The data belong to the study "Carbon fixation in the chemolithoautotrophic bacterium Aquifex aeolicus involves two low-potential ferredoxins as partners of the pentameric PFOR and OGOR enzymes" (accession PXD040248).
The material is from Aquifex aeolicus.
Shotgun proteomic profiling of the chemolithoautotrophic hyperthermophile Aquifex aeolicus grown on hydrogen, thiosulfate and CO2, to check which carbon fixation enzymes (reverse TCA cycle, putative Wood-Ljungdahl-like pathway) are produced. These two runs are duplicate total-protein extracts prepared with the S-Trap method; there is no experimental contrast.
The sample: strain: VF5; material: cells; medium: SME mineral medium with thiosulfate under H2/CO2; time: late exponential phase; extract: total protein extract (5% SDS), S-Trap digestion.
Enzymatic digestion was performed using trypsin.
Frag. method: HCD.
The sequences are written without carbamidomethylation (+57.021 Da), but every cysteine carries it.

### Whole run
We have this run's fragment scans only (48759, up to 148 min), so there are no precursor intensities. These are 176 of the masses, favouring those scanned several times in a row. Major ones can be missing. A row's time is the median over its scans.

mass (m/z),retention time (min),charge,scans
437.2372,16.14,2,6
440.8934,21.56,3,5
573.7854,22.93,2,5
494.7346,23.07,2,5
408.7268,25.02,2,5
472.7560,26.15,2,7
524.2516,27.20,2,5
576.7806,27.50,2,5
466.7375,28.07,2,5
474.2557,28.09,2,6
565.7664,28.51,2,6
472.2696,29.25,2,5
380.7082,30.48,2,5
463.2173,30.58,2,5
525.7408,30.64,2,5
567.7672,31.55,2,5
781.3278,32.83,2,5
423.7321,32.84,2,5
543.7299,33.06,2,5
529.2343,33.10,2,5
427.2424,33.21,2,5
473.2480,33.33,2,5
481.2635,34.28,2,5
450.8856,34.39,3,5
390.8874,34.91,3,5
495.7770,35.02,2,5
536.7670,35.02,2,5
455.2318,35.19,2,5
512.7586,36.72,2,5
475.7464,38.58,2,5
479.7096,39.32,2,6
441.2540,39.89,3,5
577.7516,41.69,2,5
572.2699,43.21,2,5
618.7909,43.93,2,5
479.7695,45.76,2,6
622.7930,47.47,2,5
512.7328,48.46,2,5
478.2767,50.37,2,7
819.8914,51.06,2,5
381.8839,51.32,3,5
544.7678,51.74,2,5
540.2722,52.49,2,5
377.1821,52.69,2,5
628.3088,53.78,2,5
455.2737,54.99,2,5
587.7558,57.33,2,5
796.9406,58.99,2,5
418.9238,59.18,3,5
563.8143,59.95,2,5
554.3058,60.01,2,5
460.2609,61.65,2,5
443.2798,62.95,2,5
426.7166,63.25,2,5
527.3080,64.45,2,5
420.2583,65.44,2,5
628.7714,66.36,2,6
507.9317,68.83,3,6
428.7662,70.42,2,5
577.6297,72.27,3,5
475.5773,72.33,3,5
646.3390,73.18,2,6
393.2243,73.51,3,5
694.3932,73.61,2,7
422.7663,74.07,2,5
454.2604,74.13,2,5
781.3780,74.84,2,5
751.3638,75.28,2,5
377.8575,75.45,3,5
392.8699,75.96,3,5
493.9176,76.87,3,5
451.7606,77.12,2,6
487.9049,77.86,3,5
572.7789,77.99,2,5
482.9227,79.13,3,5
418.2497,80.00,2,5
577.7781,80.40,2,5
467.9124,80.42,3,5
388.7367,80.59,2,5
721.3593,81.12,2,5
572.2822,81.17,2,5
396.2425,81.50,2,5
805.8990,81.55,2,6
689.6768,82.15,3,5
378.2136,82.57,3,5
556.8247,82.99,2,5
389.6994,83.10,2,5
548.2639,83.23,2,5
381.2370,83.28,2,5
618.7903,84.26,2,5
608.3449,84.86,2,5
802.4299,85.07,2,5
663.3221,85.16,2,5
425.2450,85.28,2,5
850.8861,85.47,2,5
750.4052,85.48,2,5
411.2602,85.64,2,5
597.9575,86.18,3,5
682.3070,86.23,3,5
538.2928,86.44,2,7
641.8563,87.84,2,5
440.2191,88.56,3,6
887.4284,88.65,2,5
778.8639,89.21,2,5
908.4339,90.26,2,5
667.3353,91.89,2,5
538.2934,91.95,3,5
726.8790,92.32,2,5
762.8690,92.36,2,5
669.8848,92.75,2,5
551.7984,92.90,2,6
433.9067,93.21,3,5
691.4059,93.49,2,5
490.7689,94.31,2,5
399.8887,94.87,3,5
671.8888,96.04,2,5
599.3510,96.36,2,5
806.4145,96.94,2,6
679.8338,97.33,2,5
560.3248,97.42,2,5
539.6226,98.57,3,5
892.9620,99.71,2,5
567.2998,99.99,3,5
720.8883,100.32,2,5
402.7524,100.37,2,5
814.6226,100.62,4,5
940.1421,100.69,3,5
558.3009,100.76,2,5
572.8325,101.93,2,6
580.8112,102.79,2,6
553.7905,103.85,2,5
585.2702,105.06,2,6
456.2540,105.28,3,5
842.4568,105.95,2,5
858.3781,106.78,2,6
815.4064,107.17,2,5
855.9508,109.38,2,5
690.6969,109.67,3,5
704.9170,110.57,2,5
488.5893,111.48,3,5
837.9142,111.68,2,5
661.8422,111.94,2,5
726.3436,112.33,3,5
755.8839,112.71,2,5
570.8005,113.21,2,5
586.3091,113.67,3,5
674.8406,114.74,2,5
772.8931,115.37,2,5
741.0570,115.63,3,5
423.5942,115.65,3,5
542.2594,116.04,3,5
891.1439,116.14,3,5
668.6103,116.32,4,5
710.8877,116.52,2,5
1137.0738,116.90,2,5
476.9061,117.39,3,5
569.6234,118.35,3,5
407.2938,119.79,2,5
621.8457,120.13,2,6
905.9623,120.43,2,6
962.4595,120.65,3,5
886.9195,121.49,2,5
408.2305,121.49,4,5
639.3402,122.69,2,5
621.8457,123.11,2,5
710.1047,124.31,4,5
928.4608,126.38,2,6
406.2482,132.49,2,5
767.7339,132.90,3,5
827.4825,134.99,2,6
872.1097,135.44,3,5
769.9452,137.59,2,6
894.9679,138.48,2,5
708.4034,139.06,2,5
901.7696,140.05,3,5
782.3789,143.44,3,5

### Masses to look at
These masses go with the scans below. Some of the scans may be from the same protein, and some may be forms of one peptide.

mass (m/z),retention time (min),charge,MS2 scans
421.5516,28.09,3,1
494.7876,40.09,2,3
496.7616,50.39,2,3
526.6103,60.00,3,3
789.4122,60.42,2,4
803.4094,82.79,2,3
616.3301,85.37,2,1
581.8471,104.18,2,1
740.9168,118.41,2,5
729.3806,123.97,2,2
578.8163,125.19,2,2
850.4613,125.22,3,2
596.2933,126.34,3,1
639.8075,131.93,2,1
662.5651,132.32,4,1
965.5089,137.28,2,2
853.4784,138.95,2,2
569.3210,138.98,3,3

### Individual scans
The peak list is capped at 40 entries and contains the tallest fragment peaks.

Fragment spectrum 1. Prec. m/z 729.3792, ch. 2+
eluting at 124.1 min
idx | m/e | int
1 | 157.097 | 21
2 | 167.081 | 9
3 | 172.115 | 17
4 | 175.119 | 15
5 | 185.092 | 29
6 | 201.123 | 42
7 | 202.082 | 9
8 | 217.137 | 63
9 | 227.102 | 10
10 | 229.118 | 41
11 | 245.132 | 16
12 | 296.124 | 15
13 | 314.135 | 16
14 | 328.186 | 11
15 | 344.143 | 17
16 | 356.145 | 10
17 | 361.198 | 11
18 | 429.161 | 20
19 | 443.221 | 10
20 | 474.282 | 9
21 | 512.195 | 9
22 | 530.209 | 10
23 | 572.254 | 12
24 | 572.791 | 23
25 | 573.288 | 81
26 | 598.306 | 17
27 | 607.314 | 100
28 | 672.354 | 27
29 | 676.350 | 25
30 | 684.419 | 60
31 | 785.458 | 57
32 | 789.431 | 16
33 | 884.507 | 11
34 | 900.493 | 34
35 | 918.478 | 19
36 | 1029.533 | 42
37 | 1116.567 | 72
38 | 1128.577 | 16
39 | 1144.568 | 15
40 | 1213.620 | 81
Marked peaks: 175.119 -> y1 +R | 361.198 -> y2 +W | 474.282 -> y3 +I | 684.419 -> y5 +PI | 900.493 -> y7 +DT | 1029.533 -> y8 +E | 1116.567 -> y9 +S | 1213.620 -> y10 +P | 607.314 -> y10++ | 245.132 -> b2 +ML | 598.306 -> y10-H2O++ | 217.137 -> a2 | 157.097 -> int. PS-CO | 167.081 -> int. PS-H2O | 185.092 -> int. PS | 296.124 -> int. PSE-H2O | 314.135 -> int. PSE | 429.161 -> int. PSED | 530.209 -> int. PSEDT
Proposed sequence: MLPSEDTPIIWR
Estimated confidence: near certain
Lower-ranked matches: none
Source protein: Iron-sulfur cluster carrier protein (mrp, O66946)

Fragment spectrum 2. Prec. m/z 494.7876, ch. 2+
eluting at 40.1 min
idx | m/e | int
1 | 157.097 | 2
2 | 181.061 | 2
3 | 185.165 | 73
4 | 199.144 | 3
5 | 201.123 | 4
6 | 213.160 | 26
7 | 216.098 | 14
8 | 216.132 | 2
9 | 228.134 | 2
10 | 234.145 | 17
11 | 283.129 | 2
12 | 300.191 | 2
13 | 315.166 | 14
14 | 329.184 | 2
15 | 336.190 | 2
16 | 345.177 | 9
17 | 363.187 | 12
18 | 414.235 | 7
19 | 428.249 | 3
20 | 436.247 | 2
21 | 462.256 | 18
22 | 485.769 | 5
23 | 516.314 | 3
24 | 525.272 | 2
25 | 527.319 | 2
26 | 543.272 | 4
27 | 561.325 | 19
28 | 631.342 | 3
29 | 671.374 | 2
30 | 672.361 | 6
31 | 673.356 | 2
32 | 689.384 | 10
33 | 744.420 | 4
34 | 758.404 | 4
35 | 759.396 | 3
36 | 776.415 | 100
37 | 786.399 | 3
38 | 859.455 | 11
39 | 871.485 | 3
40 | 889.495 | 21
Marked peaks: 234.145 -> y2 +SK | 363.187 -> y3 +E | 462.256 -> y4 +V | 561.325 -> y5 +V | 689.384 -> y6 +Q | 776.415 -> y7 +S | 889.495 -> y8 +L | 213.160 -> b2 +VL | 300.191 -> b3 +S | 428.249 -> b4 +Q | 527.319 -> b5 +V | 216.132 -> y2-H2O | 345.177 -> y3-H2O | 671.374 -> y6-H2O | 672.361 -> y6-NH3 | 336.190 -> y6-H2O++ | 758.404 -> y7-H2O | 871.485 -> y8-H2O | 436.247 -> y8-H2O++ | 185.165 -> a2 | 199.144 -> int. VV | 201.123 -> int. LS | 216.098 -> int. SQ | 228.134 -> int. QV | 315.166 -> int. SQV | 329.184 -> int. LSQ | 414.235 -> int. SQVV
Proposed sequence: VLSQVVESK
Estimated confidence: near certain
Lower-ranked matches: none
Source protein: Iron-sulfur cluster carrier protein (mrp, O66946)

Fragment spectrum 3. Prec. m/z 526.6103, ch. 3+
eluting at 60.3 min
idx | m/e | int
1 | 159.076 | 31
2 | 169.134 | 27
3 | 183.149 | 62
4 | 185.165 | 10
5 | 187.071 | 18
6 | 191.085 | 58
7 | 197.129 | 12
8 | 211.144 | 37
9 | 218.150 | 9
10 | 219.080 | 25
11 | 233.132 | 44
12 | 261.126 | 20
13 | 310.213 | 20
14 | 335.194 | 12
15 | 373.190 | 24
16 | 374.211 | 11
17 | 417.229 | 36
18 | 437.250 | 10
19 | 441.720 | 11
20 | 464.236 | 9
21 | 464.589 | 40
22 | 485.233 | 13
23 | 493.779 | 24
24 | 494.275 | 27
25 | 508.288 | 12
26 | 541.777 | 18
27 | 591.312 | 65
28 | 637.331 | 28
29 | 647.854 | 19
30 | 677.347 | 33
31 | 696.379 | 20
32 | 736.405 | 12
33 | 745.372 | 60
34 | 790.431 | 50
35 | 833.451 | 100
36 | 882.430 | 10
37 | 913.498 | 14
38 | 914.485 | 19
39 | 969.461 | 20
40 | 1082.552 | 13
Marked peaks: 218.150 -> y2 +AK | 745.372 -> y7 | 373.190 -> y7++ | 882.430 -> y8 +H | 441.720 -> y8++ | 969.461 -> y9 +S | 485.233 -> y9++ | 1082.552 -> y10 +I | 541.777 -> y10++ | 591.312 -> y11++ +V | 647.854 -> y12++ +I | 464.589 -> y13+++ +P | 187.071 -> b2 +GE | 833.451 -> b8 | 417.229 -> b8++ | 159.076 -> a2 | 183.149 -> int. PI-CO | 211.144 -> int. PI | 310.213 -> int. PIV | 437.250 -> int. VISH
Proposed sequence: GEPIVISHPDSEVAK
Estimated confidence: near certain
Lower-ranked matches: none
Source protein: Iron-sulfur cluster carrier protein (mrp, O66946)
Probably co-isolated: M[Oxidation]LINVESTK/2 at m/z 525.78, with 261.126 -> b2 | 335.194 -> y3 | 374.211 -> b3 | 464.236 -> y4 | 677.347 -> y6 | 790.431 -> y7

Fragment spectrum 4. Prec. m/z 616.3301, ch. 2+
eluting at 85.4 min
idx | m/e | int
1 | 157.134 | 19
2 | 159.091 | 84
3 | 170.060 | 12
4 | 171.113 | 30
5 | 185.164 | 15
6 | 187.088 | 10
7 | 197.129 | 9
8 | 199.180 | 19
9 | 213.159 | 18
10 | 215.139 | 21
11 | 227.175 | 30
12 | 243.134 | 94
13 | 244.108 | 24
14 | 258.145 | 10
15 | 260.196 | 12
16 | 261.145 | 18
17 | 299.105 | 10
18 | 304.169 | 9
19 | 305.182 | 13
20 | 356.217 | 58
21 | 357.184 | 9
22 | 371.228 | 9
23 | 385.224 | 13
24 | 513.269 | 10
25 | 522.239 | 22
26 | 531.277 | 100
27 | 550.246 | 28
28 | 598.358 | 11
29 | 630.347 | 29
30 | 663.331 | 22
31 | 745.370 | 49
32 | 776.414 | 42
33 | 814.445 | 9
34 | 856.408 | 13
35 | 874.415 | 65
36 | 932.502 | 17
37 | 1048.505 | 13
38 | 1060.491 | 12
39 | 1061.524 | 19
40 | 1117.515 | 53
Marked peaks: 550.246 -> y6 | 663.331 -> y7 +I | 776.414 -> y8 +L | 932.502 -> y10 +GV | 531.277 -> y11++ +E | 171.113 -> b2 +GI | 258.145 -> int. ISG | 371.228 -> int. LISG
Proposed sequence: GIEGVLISGGSDK
Estimated confidence: near certain
Lower-ranked matches: none
Source protein: Radical SAM core domain-containing protein (aq_403, O66721)

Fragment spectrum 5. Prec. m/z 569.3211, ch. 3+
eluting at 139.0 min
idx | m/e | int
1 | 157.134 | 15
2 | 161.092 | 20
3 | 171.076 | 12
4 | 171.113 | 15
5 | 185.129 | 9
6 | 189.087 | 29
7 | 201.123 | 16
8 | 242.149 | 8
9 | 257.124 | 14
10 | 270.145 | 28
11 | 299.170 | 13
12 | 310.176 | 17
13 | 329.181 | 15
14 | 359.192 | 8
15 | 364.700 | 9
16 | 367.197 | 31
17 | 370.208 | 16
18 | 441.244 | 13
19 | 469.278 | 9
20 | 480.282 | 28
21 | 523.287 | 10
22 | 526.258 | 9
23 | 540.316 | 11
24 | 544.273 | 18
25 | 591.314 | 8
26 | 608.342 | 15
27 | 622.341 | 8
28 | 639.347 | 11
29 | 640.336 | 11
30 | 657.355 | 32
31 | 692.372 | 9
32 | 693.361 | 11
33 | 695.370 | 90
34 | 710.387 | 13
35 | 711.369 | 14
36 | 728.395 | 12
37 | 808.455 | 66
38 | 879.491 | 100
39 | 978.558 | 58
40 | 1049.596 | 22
Marked peaks: 310.176 -> y2 +YK | 367.197 -> y3 +G | 480.282 -> y4 +L | 608.342 -> y5 +Q | 695.370 -> y6 +S | 808.455 -> y7 +L | 879.491 -> y8 +A | 978.558 -> y9 +V | 1049.596 -> y10 +A | 189.087 -> b2 +ST | 359.192 -> b4 +VA | 544.273 -> b6 +AN | 657.355 -> b7 +L | 728.395 -> b8 +A | 591.314 -> y5-NH3 | 171.076 -> b2-H2O | 270.145 -> b3-H2O | 526.258 -> b6-H2O | 639.347 -> b7-H2O | 710.387 -> b8-H2O | 711.369 -> b8-NH3 | 161.092 -> a2 | 157.134 -> int. LA-CO | 171.113 -> int. VA | 185.129 -> int. LA | 201.123 -> int. TV | 242.149 -> int. QL | 257.124 -> int. AAN | 299.170 -> int. ANL | 329.181 -> int. LSQ | 370.208 -> int. AANL
Proposed sequence: STVAANLAVALSQLGYK
Estimated confidence: near certain
Lower-ranked matches: none
Source protein: Iron-sulfur cluster carrier protein (mrp, O66946)

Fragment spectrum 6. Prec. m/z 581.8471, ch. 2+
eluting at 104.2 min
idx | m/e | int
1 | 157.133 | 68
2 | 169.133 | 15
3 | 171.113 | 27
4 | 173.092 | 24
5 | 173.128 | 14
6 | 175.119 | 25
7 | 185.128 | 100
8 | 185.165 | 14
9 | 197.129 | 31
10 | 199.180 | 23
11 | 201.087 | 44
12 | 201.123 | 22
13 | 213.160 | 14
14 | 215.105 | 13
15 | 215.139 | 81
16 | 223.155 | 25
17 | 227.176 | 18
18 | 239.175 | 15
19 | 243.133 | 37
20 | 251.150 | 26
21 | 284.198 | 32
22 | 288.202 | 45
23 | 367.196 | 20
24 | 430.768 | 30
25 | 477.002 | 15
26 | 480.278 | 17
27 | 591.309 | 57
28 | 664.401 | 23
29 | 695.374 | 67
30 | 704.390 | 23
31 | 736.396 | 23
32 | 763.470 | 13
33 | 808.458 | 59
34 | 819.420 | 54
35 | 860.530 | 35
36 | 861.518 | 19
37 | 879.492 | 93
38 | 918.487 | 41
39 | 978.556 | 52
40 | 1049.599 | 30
Relative to scan 5, the neutral mass is about 543.26 Da lighter. Recurring here: that scan's y3, y4, y6, y7, y8, y9 and y10. Moved by the same mass: scan 5's b8 to 185.128 (b2 here).
Marked peaks: 367.196 -> y3 +GYK | 480.278 -> y4 +L | 695.374 -> y6 +SQ | 808.458 -> y7 +L | 879.492 -> y8 +A | 978.556 -> y9 +V | 1049.599 -> y10 +A | 185.128 -> b2 +LA | 284.198 -> b3 +V | 591.309 -> y5-NH3 | 157.133 -> a2 | 171.113 -> int. AV | 173.128 -> int. LS-CO | 201.123 -> int. LS
Proposed sequence: LAVALSQLGYK
Estimated confidence: near certain
Lower-ranked matches: none
Source protein: Iron-sulfur cluster carrier protein (mrp, O66946)

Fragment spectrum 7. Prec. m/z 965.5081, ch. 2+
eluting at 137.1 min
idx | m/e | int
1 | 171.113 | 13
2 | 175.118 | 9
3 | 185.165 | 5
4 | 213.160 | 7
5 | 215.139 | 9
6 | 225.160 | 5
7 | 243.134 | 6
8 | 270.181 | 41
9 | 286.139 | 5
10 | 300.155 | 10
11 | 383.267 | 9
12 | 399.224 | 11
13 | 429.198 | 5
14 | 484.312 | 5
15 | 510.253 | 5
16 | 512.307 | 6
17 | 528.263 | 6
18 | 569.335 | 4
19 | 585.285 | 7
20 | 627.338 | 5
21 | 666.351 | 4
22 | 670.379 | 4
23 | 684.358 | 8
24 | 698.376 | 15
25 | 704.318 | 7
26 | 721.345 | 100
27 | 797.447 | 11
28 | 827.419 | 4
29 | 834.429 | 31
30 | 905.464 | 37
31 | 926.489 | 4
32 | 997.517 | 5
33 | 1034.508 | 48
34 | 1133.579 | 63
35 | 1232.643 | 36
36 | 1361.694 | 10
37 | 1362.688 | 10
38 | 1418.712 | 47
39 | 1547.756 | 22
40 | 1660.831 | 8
Marked peaks: -
Proposed sequence: no reliable match

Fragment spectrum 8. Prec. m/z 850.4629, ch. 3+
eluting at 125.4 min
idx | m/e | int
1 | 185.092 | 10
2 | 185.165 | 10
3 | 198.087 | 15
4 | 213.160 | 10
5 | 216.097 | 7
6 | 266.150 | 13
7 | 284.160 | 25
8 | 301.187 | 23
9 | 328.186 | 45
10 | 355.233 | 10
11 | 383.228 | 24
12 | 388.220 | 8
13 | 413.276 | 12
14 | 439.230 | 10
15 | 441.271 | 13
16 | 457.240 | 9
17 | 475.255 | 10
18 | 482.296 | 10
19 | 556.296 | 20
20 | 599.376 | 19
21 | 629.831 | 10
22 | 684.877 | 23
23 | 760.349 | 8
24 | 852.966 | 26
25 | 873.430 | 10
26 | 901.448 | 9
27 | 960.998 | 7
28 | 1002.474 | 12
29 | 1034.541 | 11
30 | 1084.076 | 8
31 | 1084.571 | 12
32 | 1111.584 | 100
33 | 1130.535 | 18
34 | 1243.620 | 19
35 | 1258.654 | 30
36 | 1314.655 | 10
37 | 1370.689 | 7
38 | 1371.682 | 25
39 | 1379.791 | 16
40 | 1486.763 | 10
Marked peaks: 599.376 -> y5 | 1379.791 -> y12 | 852.966 -> y15++ +PNN | 960.998 -> y17++ +TD | 1034.541 -> y18++ +F | 1084.076 -> y19++ +V | 185.092 -> b2 +PS | 284.160 -> b3 +V | 383.228 -> b4 +V | 482.296 -> b5 +V | 355.233 -> y6-H2O++ | 266.150 -> b3-H2O | 1084.571 -> y19++ M+1
Proposed sequence: PSVVVFTDPNNPANEQIKPILEK
Estimated confidence: very likely
Lower-ranked matches: none
Source protein: Thioredoxin domain-containing protein (aq_419, O66735)

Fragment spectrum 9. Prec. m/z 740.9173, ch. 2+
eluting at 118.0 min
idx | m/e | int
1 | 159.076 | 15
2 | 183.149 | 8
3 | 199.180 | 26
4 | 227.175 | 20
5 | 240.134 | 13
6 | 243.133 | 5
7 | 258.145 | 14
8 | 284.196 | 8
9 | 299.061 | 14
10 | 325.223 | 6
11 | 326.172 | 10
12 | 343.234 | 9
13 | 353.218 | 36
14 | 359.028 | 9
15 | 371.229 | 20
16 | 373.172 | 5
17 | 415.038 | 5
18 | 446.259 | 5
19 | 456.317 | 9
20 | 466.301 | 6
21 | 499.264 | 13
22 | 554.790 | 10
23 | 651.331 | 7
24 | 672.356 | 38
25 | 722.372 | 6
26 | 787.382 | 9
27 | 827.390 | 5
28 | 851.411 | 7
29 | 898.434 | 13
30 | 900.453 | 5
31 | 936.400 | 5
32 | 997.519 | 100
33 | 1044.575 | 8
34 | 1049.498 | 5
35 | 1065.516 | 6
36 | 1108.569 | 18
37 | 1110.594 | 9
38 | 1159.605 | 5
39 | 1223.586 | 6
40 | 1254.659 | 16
Marked peaks: 446.259 -> y4 | 672.356 -> y6 +PE | 787.382 -> y7 +D | 997.519 -> y9 +PI | 499.264 -> y9++ | 1110.594 -> y10 +I | 1254.659 -> y12 +GS | 227.175 -> b2 +IL | 284.196 -> b3 +G | 371.229 -> b4 +S | 258.145 -> y2-H2O | 353.218 -> b4-H2O | 466.301 -> b5-H2O | 199.180 -> a2 | 343.234 -> a4 | 326.172 -> int. PID | 651.331 -> int. PIDPEV
Proposed sequence: ILGSIPIDPEVAEK
Estimated confidence: near certain
Lower-ranked matches: none
Source protein: Iron-sulfur cluster carrier protein (mrp, O66946)
Probably co-isolated: SAVDPIADM[Oxidation]FSAIK/2 at m/z 740.87, with 159.076 -> b2 | 373.172 -> b4 | 827.390 -> y7 | 898.434 -> y8 | 1108.569 -> y10

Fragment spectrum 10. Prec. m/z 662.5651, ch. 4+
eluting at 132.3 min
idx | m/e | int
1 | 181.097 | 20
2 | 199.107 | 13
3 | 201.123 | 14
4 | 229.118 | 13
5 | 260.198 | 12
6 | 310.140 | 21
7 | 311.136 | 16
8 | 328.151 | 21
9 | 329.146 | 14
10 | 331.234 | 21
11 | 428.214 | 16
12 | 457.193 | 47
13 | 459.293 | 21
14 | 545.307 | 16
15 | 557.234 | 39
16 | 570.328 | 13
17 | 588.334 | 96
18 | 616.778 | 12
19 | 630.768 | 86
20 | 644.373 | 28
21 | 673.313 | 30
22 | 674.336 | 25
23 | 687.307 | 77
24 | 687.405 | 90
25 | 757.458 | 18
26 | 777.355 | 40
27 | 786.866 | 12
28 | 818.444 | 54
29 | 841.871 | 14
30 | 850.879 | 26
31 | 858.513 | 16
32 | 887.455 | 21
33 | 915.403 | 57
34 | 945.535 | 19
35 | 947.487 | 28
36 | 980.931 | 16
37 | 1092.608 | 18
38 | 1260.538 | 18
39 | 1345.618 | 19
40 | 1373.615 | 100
Marked peaks: 260.198 -> y2 +IK | 331.234 -> y3 +A | 459.293 -> y4 +Q | 588.334 -> y5 +E | 687.405 -> y6 +V | 818.444 -> y7 +M | 947.487 -> y8 +E | 557.234 -> b9++ | 1260.538 -> b10 +F | 630.768 -> b10++ | 1373.615 -> b11 +I | 687.307 -> b11++ | 850.879 -> b14++ +PTE | 915.403 -> b15++ +E | 980.931 -> b16++ +M | 570.328 -> y5-H2O | 777.355 -> b13-H2O++ | 841.871 -> b14-H2O++ | 1345.618 -> a11 | 181.097 -> int. PT-H2O | 199.107 -> int. PT | 201.123 -> int. LD-CO | 229.118 -> int. LD | 310.140 -> int. PTE-H2O | 311.136 -> int. EQA-H2O | 328.151 -> int. PTE | 329.146 -> int. EQA | 428.214 -> int. VEQA | 457.193 -> int. PTEE
Proposed sequence: DTMELDRHDFIPTEEMVEQAIK
Estimated confidence: very likely
Lower-ranked matches: none
Source protein: Thioredoxin domain-containing protein (aq_419, O66735)

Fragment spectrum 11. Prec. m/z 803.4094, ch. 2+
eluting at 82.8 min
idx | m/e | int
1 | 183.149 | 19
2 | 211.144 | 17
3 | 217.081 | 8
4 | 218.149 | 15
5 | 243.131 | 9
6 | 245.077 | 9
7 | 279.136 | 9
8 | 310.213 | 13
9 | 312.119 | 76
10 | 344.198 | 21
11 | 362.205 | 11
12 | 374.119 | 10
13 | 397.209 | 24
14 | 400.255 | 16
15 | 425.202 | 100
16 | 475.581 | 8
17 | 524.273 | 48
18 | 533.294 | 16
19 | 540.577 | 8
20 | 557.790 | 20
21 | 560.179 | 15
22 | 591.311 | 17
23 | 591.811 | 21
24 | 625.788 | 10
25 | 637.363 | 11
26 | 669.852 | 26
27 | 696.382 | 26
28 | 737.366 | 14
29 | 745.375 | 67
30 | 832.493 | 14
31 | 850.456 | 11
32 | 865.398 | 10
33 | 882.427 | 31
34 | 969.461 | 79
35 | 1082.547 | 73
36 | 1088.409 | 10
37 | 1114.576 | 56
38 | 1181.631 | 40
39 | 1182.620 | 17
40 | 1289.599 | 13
Relative to scan 3, this peptide measures about 28.00 Da heavier. Shared peaks include scan 3's y2, y7, y8, y9, y10 and y11++.
Marked peaks: 218.149 -> y2 +AK | 533.294 -> y5 +SEV | 745.375 -> y7 +PD | 882.427 -> y8 +H | 969.461 -> y9 +S | 1082.547 -> y10 +I | 1181.631 -> y11 +V | 591.311 -> y11++ | 696.382 -> y13++ +PI | 312.119 -> b3 +[Formyl]-GEP | 425.202 -> b4 +I | 524.273 -> b5 +V | 637.363 -> b6 +I | 1289.599 -> b12 | 865.398 -> y8-NH3 | 397.209 -> a4 | 183.149 -> int. PI-CO | 211.144 -> int. PI | 217.081 -> int. SE | 310.213 -> int. PIV | 591.811 -> y11++ M+1
Proposed sequence: [Formyl]-GEPIVISHPDSEVAK
Estimated confidence: very likely
Lower-ranked matches: none
Source protein: Iron-sulfur cluster carrier protein (mrp, O66946)

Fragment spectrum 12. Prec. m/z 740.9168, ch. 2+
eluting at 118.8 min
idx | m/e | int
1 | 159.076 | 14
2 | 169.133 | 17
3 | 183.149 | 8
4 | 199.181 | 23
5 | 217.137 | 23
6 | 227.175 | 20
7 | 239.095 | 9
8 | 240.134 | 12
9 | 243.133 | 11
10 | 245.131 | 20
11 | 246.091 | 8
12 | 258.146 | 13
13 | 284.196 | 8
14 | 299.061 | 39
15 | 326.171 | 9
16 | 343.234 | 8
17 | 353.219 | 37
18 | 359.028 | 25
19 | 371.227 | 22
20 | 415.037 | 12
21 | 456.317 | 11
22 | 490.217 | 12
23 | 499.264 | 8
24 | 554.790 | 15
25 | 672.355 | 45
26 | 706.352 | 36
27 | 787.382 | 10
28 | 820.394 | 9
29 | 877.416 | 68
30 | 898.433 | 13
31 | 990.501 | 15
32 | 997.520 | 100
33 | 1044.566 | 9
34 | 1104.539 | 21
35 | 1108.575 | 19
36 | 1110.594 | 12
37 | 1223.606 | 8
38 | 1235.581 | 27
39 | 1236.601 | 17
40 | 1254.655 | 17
The same precursor as scan 9. Shared peaks include that scan's b3, b4, y6, y7, y9, y9++, y10 and y12.
Marked peaks: 672.355 -> y6 | 787.382 -> y7 +D | 997.520 -> y9 +PI | 499.264 -> y9++ | 1110.594 -> y10 +I | 1254.655 -> y12 +GS | 227.175 -> b2 +IL | 284.196 -> b3 +G | 371.227 -> b4 +S | 258.146 -> y2-H2O | 353.219 -> b4-H2O | 199.181 -> a2 | 343.234 -> a4 | 326.171 -> int. PID
Proposed sequence: ILGSIPIDPEVAEK
Estimated confidence: very likely
Lower-ranked matches: none
Source protein: Iron-sulfur cluster carrier protein (mrp, O66946)
Probably co-isolated: IMMNIGNPESAFR/2 at m/z 740.36, with 245.131 -> b2 | 490.217 -> b4 | 706.352 -> y6 | 820.394 -> y7 | 877.416 -> y8 | 990.501 -> y9 | 1104.539 -> y10 | 1235.581 -> y11

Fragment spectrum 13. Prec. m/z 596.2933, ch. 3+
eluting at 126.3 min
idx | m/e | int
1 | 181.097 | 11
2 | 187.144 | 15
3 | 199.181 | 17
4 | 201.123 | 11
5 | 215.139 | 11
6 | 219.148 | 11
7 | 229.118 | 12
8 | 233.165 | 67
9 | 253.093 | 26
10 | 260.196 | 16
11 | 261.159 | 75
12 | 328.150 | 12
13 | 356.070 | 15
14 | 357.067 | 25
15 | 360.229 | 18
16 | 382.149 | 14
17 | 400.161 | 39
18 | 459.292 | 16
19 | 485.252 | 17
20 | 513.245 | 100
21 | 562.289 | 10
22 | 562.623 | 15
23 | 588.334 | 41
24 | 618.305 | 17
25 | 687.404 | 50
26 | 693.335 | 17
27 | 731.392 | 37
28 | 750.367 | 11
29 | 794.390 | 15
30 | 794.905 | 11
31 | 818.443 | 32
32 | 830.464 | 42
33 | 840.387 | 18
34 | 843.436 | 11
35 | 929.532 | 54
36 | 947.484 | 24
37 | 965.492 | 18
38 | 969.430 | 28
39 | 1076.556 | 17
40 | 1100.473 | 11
Compared with scan 10, this peptide measures about 860.37 Da lighter. Recurring here: that scan's y2, y4, y5, y6, y7 and y8. Moved by the same mass: scan 10's b10 to 400.161 (b3 here), b11 to 513.245 (b4 here).
Marked peaks: 260.196 -> y2 +IK | 459.292 -> y4 +QA | 588.334 -> y5 +E | 687.404 -> y6 +V | 818.443 -> y7 +M | 947.484 -> y8 +E | 253.093 -> b2 +HD | 400.161 -> b3 +F | 513.245 -> b4 +I | 840.387 -> b7 +PTE | 969.430 -> b8 +E | 1100.473 -> b9 +M | 382.149 -> b3-H2O | 693.335 -> b6-H2O | 485.252 -> a4 | 201.123 -> int. VE-CO | 229.118 -> int. VE | 328.150 -> int. PTE
Proposed sequence: HDFIPTEEMVEQAIK
Estimated confidence: near certain
Lower-ranked matches: none
Source protein: Thioredoxin domain-containing protein (aq_419, O66735)
Probably co-isolated: IFVVLDELNK/2 at m/z 595.35, with 261.159 -> b2 | 360.229 -> b3 | 618.305 -> y5 | 731.392 -> y6 | 830.464 -> y7 | 929.532 -> b8

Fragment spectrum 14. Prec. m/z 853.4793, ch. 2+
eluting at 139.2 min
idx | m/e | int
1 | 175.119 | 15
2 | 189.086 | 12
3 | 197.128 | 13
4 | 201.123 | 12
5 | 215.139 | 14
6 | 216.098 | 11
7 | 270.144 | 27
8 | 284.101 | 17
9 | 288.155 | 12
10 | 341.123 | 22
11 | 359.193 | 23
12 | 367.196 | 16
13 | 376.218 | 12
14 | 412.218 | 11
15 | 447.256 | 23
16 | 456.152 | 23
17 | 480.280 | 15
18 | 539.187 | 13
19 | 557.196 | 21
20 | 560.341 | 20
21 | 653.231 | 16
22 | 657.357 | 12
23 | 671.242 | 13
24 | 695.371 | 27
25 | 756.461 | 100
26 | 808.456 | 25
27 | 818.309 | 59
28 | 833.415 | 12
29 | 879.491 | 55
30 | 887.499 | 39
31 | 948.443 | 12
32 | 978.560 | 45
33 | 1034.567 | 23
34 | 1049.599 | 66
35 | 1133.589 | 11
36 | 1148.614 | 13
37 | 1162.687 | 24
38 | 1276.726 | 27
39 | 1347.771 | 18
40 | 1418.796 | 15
The same neutral mass as scan 5, in a different charge state and at about the same time. Shared peaks include that scan's b7, y3, y4, y6, y7, y8, y9 and y10.
Marked peaks: 367.196 -> y3 +GYK | 480.280 -> y4 +L | 695.371 -> y6 +SQ | 808.456 -> y7 +L | 879.491 -> y8 +A | 978.560 -> y9 +V | 1049.599 -> y10 +A | 1162.687 -> y11 +L | 1276.726 -> y12 +N | 1347.771 -> y13 +A | 1418.796 -> y14 +A | 189.086 -> b2 +ST | 288.155 -> b3 +V | 359.193 -> b4 +A | 657.357 -> b7 +ANL | 270.144 -> b3-H2O | 412.218 -> b5-H2O | 201.123 -> int. TV | 216.098 -> int. SQ
Proposed sequence: STVAANLAVALSQLGYK
Estimated confidence: near certain
Lower-ranked matches: none
Source protein: Iron-sulfur cluster carrier protein (mrp, O66946)

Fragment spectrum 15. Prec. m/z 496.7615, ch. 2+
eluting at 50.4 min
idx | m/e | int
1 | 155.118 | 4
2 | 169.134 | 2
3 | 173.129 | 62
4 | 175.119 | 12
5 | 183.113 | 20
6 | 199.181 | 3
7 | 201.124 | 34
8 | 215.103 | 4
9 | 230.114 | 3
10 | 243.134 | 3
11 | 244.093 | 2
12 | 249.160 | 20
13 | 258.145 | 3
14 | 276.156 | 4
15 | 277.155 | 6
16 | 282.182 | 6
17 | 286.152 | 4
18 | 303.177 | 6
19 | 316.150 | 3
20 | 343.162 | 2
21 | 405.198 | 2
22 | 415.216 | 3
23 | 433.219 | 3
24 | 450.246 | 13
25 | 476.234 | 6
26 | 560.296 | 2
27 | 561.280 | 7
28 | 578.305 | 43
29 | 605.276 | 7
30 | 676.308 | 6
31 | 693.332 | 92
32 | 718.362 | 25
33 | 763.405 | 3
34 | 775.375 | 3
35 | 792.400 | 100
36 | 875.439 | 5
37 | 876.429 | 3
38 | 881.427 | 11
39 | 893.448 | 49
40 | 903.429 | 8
Marked peaks: 175.119 -> y1 +R | 303.177 -> y2 +Q | 450.246 -> y3 +F | 578.305 -> y4 +Q | 693.332 -> y5 +D | 792.400 -> y6 +V | 893.448 -> y7 +T | 201.124 -> b2 +VT | 415.216 -> b4 +VD | 286.152 -> y2-NH3 | 433.219 -> y3-NH3 | 560.296 -> y4-H2O | 561.280 -> y4-NH3 | 676.308 -> y5-NH3 | 775.375 -> y6-NH3 | 875.439 -> y7-H2O | 876.429 -> y7-NH3 | 183.113 -> b2-H2O | 282.182 -> b3-H2O | 173.129 -> a2 | 215.103 -> int. VD | 244.093 -> int. DQ | 316.150 -> int. TVD | 343.162 -> int. VDQ
Proposed sequence: VTVDQFQR
Estimated confidence: near certain
Lower-ranked matches: none
Source protein: Iron-sulfur cluster carrier protein (mrp, O66946)
Probably co-isolated: LYLEAEEK/2 at m/z 497.76, with 276.156 -> y2 | 277.155 -> b2 | 405.198 -> y3 | 476.234 -> y4 | 605.276 -> y5 | 718.362 -> y6 | 881.427 -> y7

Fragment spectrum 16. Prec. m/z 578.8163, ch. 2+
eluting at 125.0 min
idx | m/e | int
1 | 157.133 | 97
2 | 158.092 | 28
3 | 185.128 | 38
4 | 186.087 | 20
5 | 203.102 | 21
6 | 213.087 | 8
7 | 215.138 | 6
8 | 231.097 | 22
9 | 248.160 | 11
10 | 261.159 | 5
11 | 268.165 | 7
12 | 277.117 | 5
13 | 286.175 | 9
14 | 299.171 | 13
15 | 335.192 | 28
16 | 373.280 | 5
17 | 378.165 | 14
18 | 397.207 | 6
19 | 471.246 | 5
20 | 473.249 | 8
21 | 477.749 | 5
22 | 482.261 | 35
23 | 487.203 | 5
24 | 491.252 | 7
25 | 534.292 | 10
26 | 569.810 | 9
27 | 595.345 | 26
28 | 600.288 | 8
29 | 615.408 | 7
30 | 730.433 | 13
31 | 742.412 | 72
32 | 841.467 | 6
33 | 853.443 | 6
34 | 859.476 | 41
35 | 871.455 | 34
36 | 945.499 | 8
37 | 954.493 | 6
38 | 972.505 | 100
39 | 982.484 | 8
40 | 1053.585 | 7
Marked peaks: 248.160 -> y2 +TK | 335.192 -> y3 +S | 482.261 -> y4 +F | 595.345 -> y5 +L | 742.412 -> y6 +F | 871.455 -> y7 +E | 972.505 -> y8 +T | 185.128 -> b2 +AL | 286.175 -> b3 +T | 853.443 -> y7-H2O | 954.493 -> y8-H2O | 477.749 -> y8-H2O++ | 534.292 -> y9-H2O++ | 268.165 -> b3-H2O | 397.207 -> b4-H2O | 157.133 -> a2 | 569.810 -> parent-H2O++ | 203.102 -> int. TE-CO | 213.087 -> int. TE-H2O | 215.138 -> int. LT | 231.097 -> int. TE | 261.159 -> int. FL | 277.117 -> int. EF | 378.165 -> int. TEF | 491.252 -> int. LTEF
Proposed sequence: ALTEFLFSTK
Estimated confidence: near certain
Lower-ranked matches: none
Source protein: Iron-sulfur cluster carrier protein (mrp, O66946)

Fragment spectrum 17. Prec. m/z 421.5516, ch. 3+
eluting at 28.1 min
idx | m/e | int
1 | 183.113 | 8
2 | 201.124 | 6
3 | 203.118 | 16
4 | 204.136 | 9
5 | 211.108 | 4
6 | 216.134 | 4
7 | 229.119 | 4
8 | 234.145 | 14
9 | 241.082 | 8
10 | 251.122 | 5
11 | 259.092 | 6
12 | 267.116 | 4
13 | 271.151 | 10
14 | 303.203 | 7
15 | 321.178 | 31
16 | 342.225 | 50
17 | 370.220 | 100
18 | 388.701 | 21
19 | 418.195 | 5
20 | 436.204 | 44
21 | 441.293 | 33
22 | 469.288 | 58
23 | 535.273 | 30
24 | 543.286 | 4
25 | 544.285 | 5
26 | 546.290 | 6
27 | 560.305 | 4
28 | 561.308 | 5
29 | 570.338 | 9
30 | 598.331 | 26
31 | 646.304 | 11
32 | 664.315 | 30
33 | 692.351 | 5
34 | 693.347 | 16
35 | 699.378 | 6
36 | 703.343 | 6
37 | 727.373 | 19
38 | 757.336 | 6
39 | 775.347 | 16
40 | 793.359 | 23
Marked peaks: -
Proposed sequence: unknown
Some peaks fit a peptide that may have been co-isolated: RGGVVEEVDSSK/3 at m/z 421.22, with 234.145 -> y2 | 271.151 -> b3 | 321.178 -> y3 | 370.220 -> b4 | 436.204 -> y4 | 469.288 -> b5 | 535.273 -> y5 | 598.331 -> b6 | 664.315 -> y6 | 727.373 -> b7 | 793.359 -> y7

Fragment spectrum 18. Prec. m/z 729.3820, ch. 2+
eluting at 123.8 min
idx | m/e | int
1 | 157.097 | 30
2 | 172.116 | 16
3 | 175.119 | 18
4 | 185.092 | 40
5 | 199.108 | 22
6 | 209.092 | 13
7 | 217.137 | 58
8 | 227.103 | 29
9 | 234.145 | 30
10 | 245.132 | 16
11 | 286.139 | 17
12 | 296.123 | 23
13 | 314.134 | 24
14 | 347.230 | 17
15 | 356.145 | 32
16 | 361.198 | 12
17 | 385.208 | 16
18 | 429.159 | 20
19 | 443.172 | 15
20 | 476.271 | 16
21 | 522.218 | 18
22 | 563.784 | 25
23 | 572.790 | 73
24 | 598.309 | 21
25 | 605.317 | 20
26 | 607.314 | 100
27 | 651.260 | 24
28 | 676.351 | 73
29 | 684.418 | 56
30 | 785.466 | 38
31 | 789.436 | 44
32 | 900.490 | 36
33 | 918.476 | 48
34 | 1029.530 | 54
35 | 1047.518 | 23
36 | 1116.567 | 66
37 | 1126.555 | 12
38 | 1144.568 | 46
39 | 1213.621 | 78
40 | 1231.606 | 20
Same precursor as scan 1 and at about the same time. Shared peaks include scan 1's y1, y2, y5, y7, y8, y9, y10 and y10++.
Marked peaks: 175.119 -> y1 +R | 361.198 -> y2 +W | 684.418 -> y5 +PII | 785.466 -> y6 +T | 900.490 -> y7 +D | 1029.530 -> y8 +E | 1116.567 -> y9 +S | 1213.621 -> y10 +P | 607.314 -> y10++ | 245.132 -> b2 +ML | 598.309 -> y10-H2O++ | 217.137 -> a2 | 157.097 -> int. PS-CO | 185.092 -> int. PS | 199.108 -> int. TP | 296.123 -> int. PSE-H2O | 314.134 -> int. PSE | 429.159 -> int. PSED
Proposed sequence: MLPSEDTPIIWR
Estimated confidence: very likely
Lower-ranked matches: none
Source protein: Iron-sulfur cluster carrier protein (mrp, O66946)

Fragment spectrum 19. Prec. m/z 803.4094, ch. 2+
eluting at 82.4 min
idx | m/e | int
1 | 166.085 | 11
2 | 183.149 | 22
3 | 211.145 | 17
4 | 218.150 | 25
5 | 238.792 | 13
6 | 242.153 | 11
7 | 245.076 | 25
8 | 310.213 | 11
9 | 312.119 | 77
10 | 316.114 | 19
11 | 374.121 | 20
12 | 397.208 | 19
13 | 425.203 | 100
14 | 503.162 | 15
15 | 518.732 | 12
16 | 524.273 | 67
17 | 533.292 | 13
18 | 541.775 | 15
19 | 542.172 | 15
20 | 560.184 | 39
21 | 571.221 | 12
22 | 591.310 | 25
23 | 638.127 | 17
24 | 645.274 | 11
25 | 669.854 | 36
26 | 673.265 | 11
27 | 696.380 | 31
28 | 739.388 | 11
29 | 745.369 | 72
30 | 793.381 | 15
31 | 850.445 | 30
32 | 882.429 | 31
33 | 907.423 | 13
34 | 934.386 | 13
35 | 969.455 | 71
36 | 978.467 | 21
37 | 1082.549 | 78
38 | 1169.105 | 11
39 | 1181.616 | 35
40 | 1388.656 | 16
Same precursor as scan 11 and at about the same time. The peaks in common include that scan's y5, y7, y8, y9, y10, y11, y11++ and y13++.
Marked peaks: 218.150 -> y2 +AK | 533.292 -> y5 +SEV | 745.369 -> y7 +PD | 882.429 -> y8 +H | 969.455 -> y9 +S | 1082.549 -> y10 +I | 541.775 -> y10++ | 1181.616 -> y11 +V | 591.310 -> y11++ | 696.380 -> y13++ +PI | 312.119 -> b3 +[Formyl]-GEP | 425.203 -> b4 +I | 524.273 -> b5 +V | 1388.656 -> b13 | 397.208 -> a4 | 183.149 -> int. PI-CO | 211.145 -> int. PI | 310.213 -> int. PIV
Proposed sequence: [Formyl]-GEPIVISHPDSEVAK
Estimated confidence: very likely
Lower-ranked matches: none
Source protein: Iron-sulfur cluster carrier protein (mrp, O66946)

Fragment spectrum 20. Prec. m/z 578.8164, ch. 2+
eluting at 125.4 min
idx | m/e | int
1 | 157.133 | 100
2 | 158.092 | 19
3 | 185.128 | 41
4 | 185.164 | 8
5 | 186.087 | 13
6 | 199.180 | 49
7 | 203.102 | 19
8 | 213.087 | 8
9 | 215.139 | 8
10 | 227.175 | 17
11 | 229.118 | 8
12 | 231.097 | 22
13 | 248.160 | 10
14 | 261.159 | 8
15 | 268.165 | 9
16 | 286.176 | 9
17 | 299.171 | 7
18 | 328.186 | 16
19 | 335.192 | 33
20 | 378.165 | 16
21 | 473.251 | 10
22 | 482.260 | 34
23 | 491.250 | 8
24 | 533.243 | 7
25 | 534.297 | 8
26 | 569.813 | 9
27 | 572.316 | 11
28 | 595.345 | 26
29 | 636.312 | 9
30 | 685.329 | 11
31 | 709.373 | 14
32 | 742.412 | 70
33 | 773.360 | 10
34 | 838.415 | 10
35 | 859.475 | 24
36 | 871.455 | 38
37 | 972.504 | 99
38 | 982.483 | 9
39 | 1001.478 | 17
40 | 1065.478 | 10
The same precursor as scan 16 and at about the same time. The peaks in common include scan 16's b3, y2, y3, y4, y5, y6, y7 and y8.
Marked peaks: 248.160 -> y2 +TK | 335.192 -> y3 +S | 482.260 -> y4 +F | 595.345 -> y5 +L | 742.412 -> y6 +F | 871.455 -> y7 +E | 972.504 -> y8 +T | 185.128 -> b2 +AL | 286.176 -> b3 +T | 534.297 -> y9-H2O++ | 268.165 -> b3-H2O | 157.133 -> a2 | 569.813 -> parent-H2O++ | 203.102 -> int. TE-CO | 213.087 -> int. TE-H2O | 215.139 -> int. LT | 231.097 -> int. TE | 261.159 -> int. FL | 378.165 -> int. TEF | 491.250 -> int. LTEF
Proposed sequence: ALTEFLFSTK
Estimated confidence: near certain
Lower-ranked matches: none
Source protein: Iron-sulfur cluster carrier protein (mrp, O66946)

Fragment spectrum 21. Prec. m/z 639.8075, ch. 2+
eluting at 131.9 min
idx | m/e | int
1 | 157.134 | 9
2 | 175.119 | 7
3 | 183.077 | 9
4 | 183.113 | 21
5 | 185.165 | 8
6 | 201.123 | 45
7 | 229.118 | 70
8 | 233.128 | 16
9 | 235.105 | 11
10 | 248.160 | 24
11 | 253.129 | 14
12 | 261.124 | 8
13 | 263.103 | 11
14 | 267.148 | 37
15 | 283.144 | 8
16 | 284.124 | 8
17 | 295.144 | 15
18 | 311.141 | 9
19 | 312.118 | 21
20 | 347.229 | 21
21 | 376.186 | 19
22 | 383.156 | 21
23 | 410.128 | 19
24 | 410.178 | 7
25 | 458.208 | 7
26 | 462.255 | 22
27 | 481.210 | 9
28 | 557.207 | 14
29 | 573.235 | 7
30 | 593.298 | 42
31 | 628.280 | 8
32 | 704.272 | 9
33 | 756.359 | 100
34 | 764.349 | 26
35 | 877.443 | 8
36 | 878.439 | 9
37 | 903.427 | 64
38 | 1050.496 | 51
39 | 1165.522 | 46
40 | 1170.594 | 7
Marked peaks: 248.160 -> y2 +TK | 347.229 -> y3 +V | 462.255 -> y4 +D | 593.298 -> y5 +M | 756.359 -> y6 +Y | 903.427 -> y7 +F | 1050.496 -> y8 +F | 1165.522 -> y9 +D | 229.118 -> b2 +ID | 376.186 -> b3 +F | 201.123 -> a2 | 263.103 -> int. DF | 267.148 -> int. FF-CO | 283.144 -> int. FY-CO | 295.144 -> int. FF | 311.141 -> int. FY | 458.208 -> int. FFY | 557.207 -> int. FYMD | 573.235 -> int. DFFY
Proposed sequence: IDFFYMDVTK
Estimated confidence: near certain
Lower-ranked matches: none
Source protein: Thioredoxin domain-containing protein (aq_419, O66735)

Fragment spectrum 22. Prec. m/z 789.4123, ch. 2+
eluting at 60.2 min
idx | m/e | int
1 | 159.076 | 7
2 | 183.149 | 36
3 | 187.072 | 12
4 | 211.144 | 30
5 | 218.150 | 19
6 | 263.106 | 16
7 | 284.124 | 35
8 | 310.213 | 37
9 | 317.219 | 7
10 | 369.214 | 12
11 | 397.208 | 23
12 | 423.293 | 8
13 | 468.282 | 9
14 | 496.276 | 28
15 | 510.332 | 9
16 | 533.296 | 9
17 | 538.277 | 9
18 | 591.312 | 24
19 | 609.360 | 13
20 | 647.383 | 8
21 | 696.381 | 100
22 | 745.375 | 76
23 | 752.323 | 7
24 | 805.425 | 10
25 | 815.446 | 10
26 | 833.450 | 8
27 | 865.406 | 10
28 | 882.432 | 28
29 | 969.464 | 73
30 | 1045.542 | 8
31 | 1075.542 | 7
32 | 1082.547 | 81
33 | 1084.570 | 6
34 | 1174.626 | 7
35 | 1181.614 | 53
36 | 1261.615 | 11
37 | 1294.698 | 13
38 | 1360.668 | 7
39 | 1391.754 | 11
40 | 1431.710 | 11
The same neutral mass as scan 3, at another charge and at about the same time. Shared peaks include that scan's b2, b8, y2, y7, y8, y9, y10 and y11++.
Marked peaks: 218.150 -> y2 +AK | 317.219 -> y3 +V | 533.296 -> y5 +SE | 745.375 -> y7 +PD | 882.432 -> y8 +H | 969.464 -> y9 +S | 1082.547 -> y10 +I | 1181.614 -> y11 +V | 591.312 -> y11++ | 1294.698 -> y12 +I | 1391.754 -> y13 +P | 187.072 -> b2 +GE | 284.124 -> b3 +P | 397.208 -> b4 +I | 496.276 -> b5 +V | 609.360 -> b6 +I | 833.450 -> b8 +SH | 1045.542 -> b10 +PD | 1261.615 -> b12 +SE | 1360.668 -> b13 +V | 1431.710 -> b14 +A | 865.406 -> y8-NH3 | 815.446 -> b8-H2O | 159.076 -> a2 | 369.214 -> a4 | 468.282 -> a5 | 183.149 -> int. PI-CO | 211.144 -> int. PI | 310.213 -> int. PIV | 423.293 -> int. PIVI | 510.332 -> int. PIVIS | 647.383 -> int. PIVISH
Proposed sequence: GEPIVISHPDSEVAK
Estimated confidence: near certain
Lower-ranked matches: none
Source protein: Iron-sulfur cluster carrier protein (mrp, O66946)

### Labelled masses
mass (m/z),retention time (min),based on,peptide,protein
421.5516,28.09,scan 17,not assigned,-
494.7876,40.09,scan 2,VLSQVVESK,mrp
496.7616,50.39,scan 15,VTVDQFQR,mrp
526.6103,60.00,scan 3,GEPIVISHPDSEVAK,mrp
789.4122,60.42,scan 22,GEPIVISHPDSEVAK,mrp
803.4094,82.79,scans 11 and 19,[Formyl]-GEPIVISHPDSEVAK,mrp
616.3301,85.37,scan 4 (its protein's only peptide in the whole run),GIEGVLISGGSDK,Radical SAM core domain-containing protein (O66721) (rests on one peptide)
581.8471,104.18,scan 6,LAVALSQLGYK,mrp
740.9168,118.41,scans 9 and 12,ILGSIPIDPEVAEK,mrp
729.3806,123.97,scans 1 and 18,MLPSEDTPIIWR,mrp
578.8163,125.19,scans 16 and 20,ALTEFLFSTK,mrp
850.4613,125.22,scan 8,PSVVVFTDPNNPANEQIKPILEK,Thioredoxin domain-containing protein (O66735)
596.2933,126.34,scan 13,HDFIPTEEMVEQAIK,Thioredoxin domain-containing protein (O66735)
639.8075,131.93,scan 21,IDFFYMDVTK,Thioredoxin domain-containing protein (O66735)
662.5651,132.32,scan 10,DTMELDRHDFIPTEEMVEQAIK,Thioredoxin domain-containing protein (O66735)
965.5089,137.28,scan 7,not assigned,-
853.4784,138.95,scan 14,STVAANLAVALSQLGYK,mrp
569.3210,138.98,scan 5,STVAANLAVALSQLGYK,mrp

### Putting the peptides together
- Scans 1, 2, 3, 5, 6, 9, 11, 12, 14, 15, 16, 18, 19, 20 and 22: 8 peptides of Iron-sulfur cluster carrier protein (mrp, O66946). These scans cover residues 127-143, 167-174, 191-202, 209-218, 315-328, 332-346 and 354-362 of its 364 residues.
- Scans 8, 10, 13 and 21: 4 peptides of Thioredoxin domain-containing protein (aq_419, O66735). These scans cover residues 23-45, 54-63 and 83-104 of its 110 residues.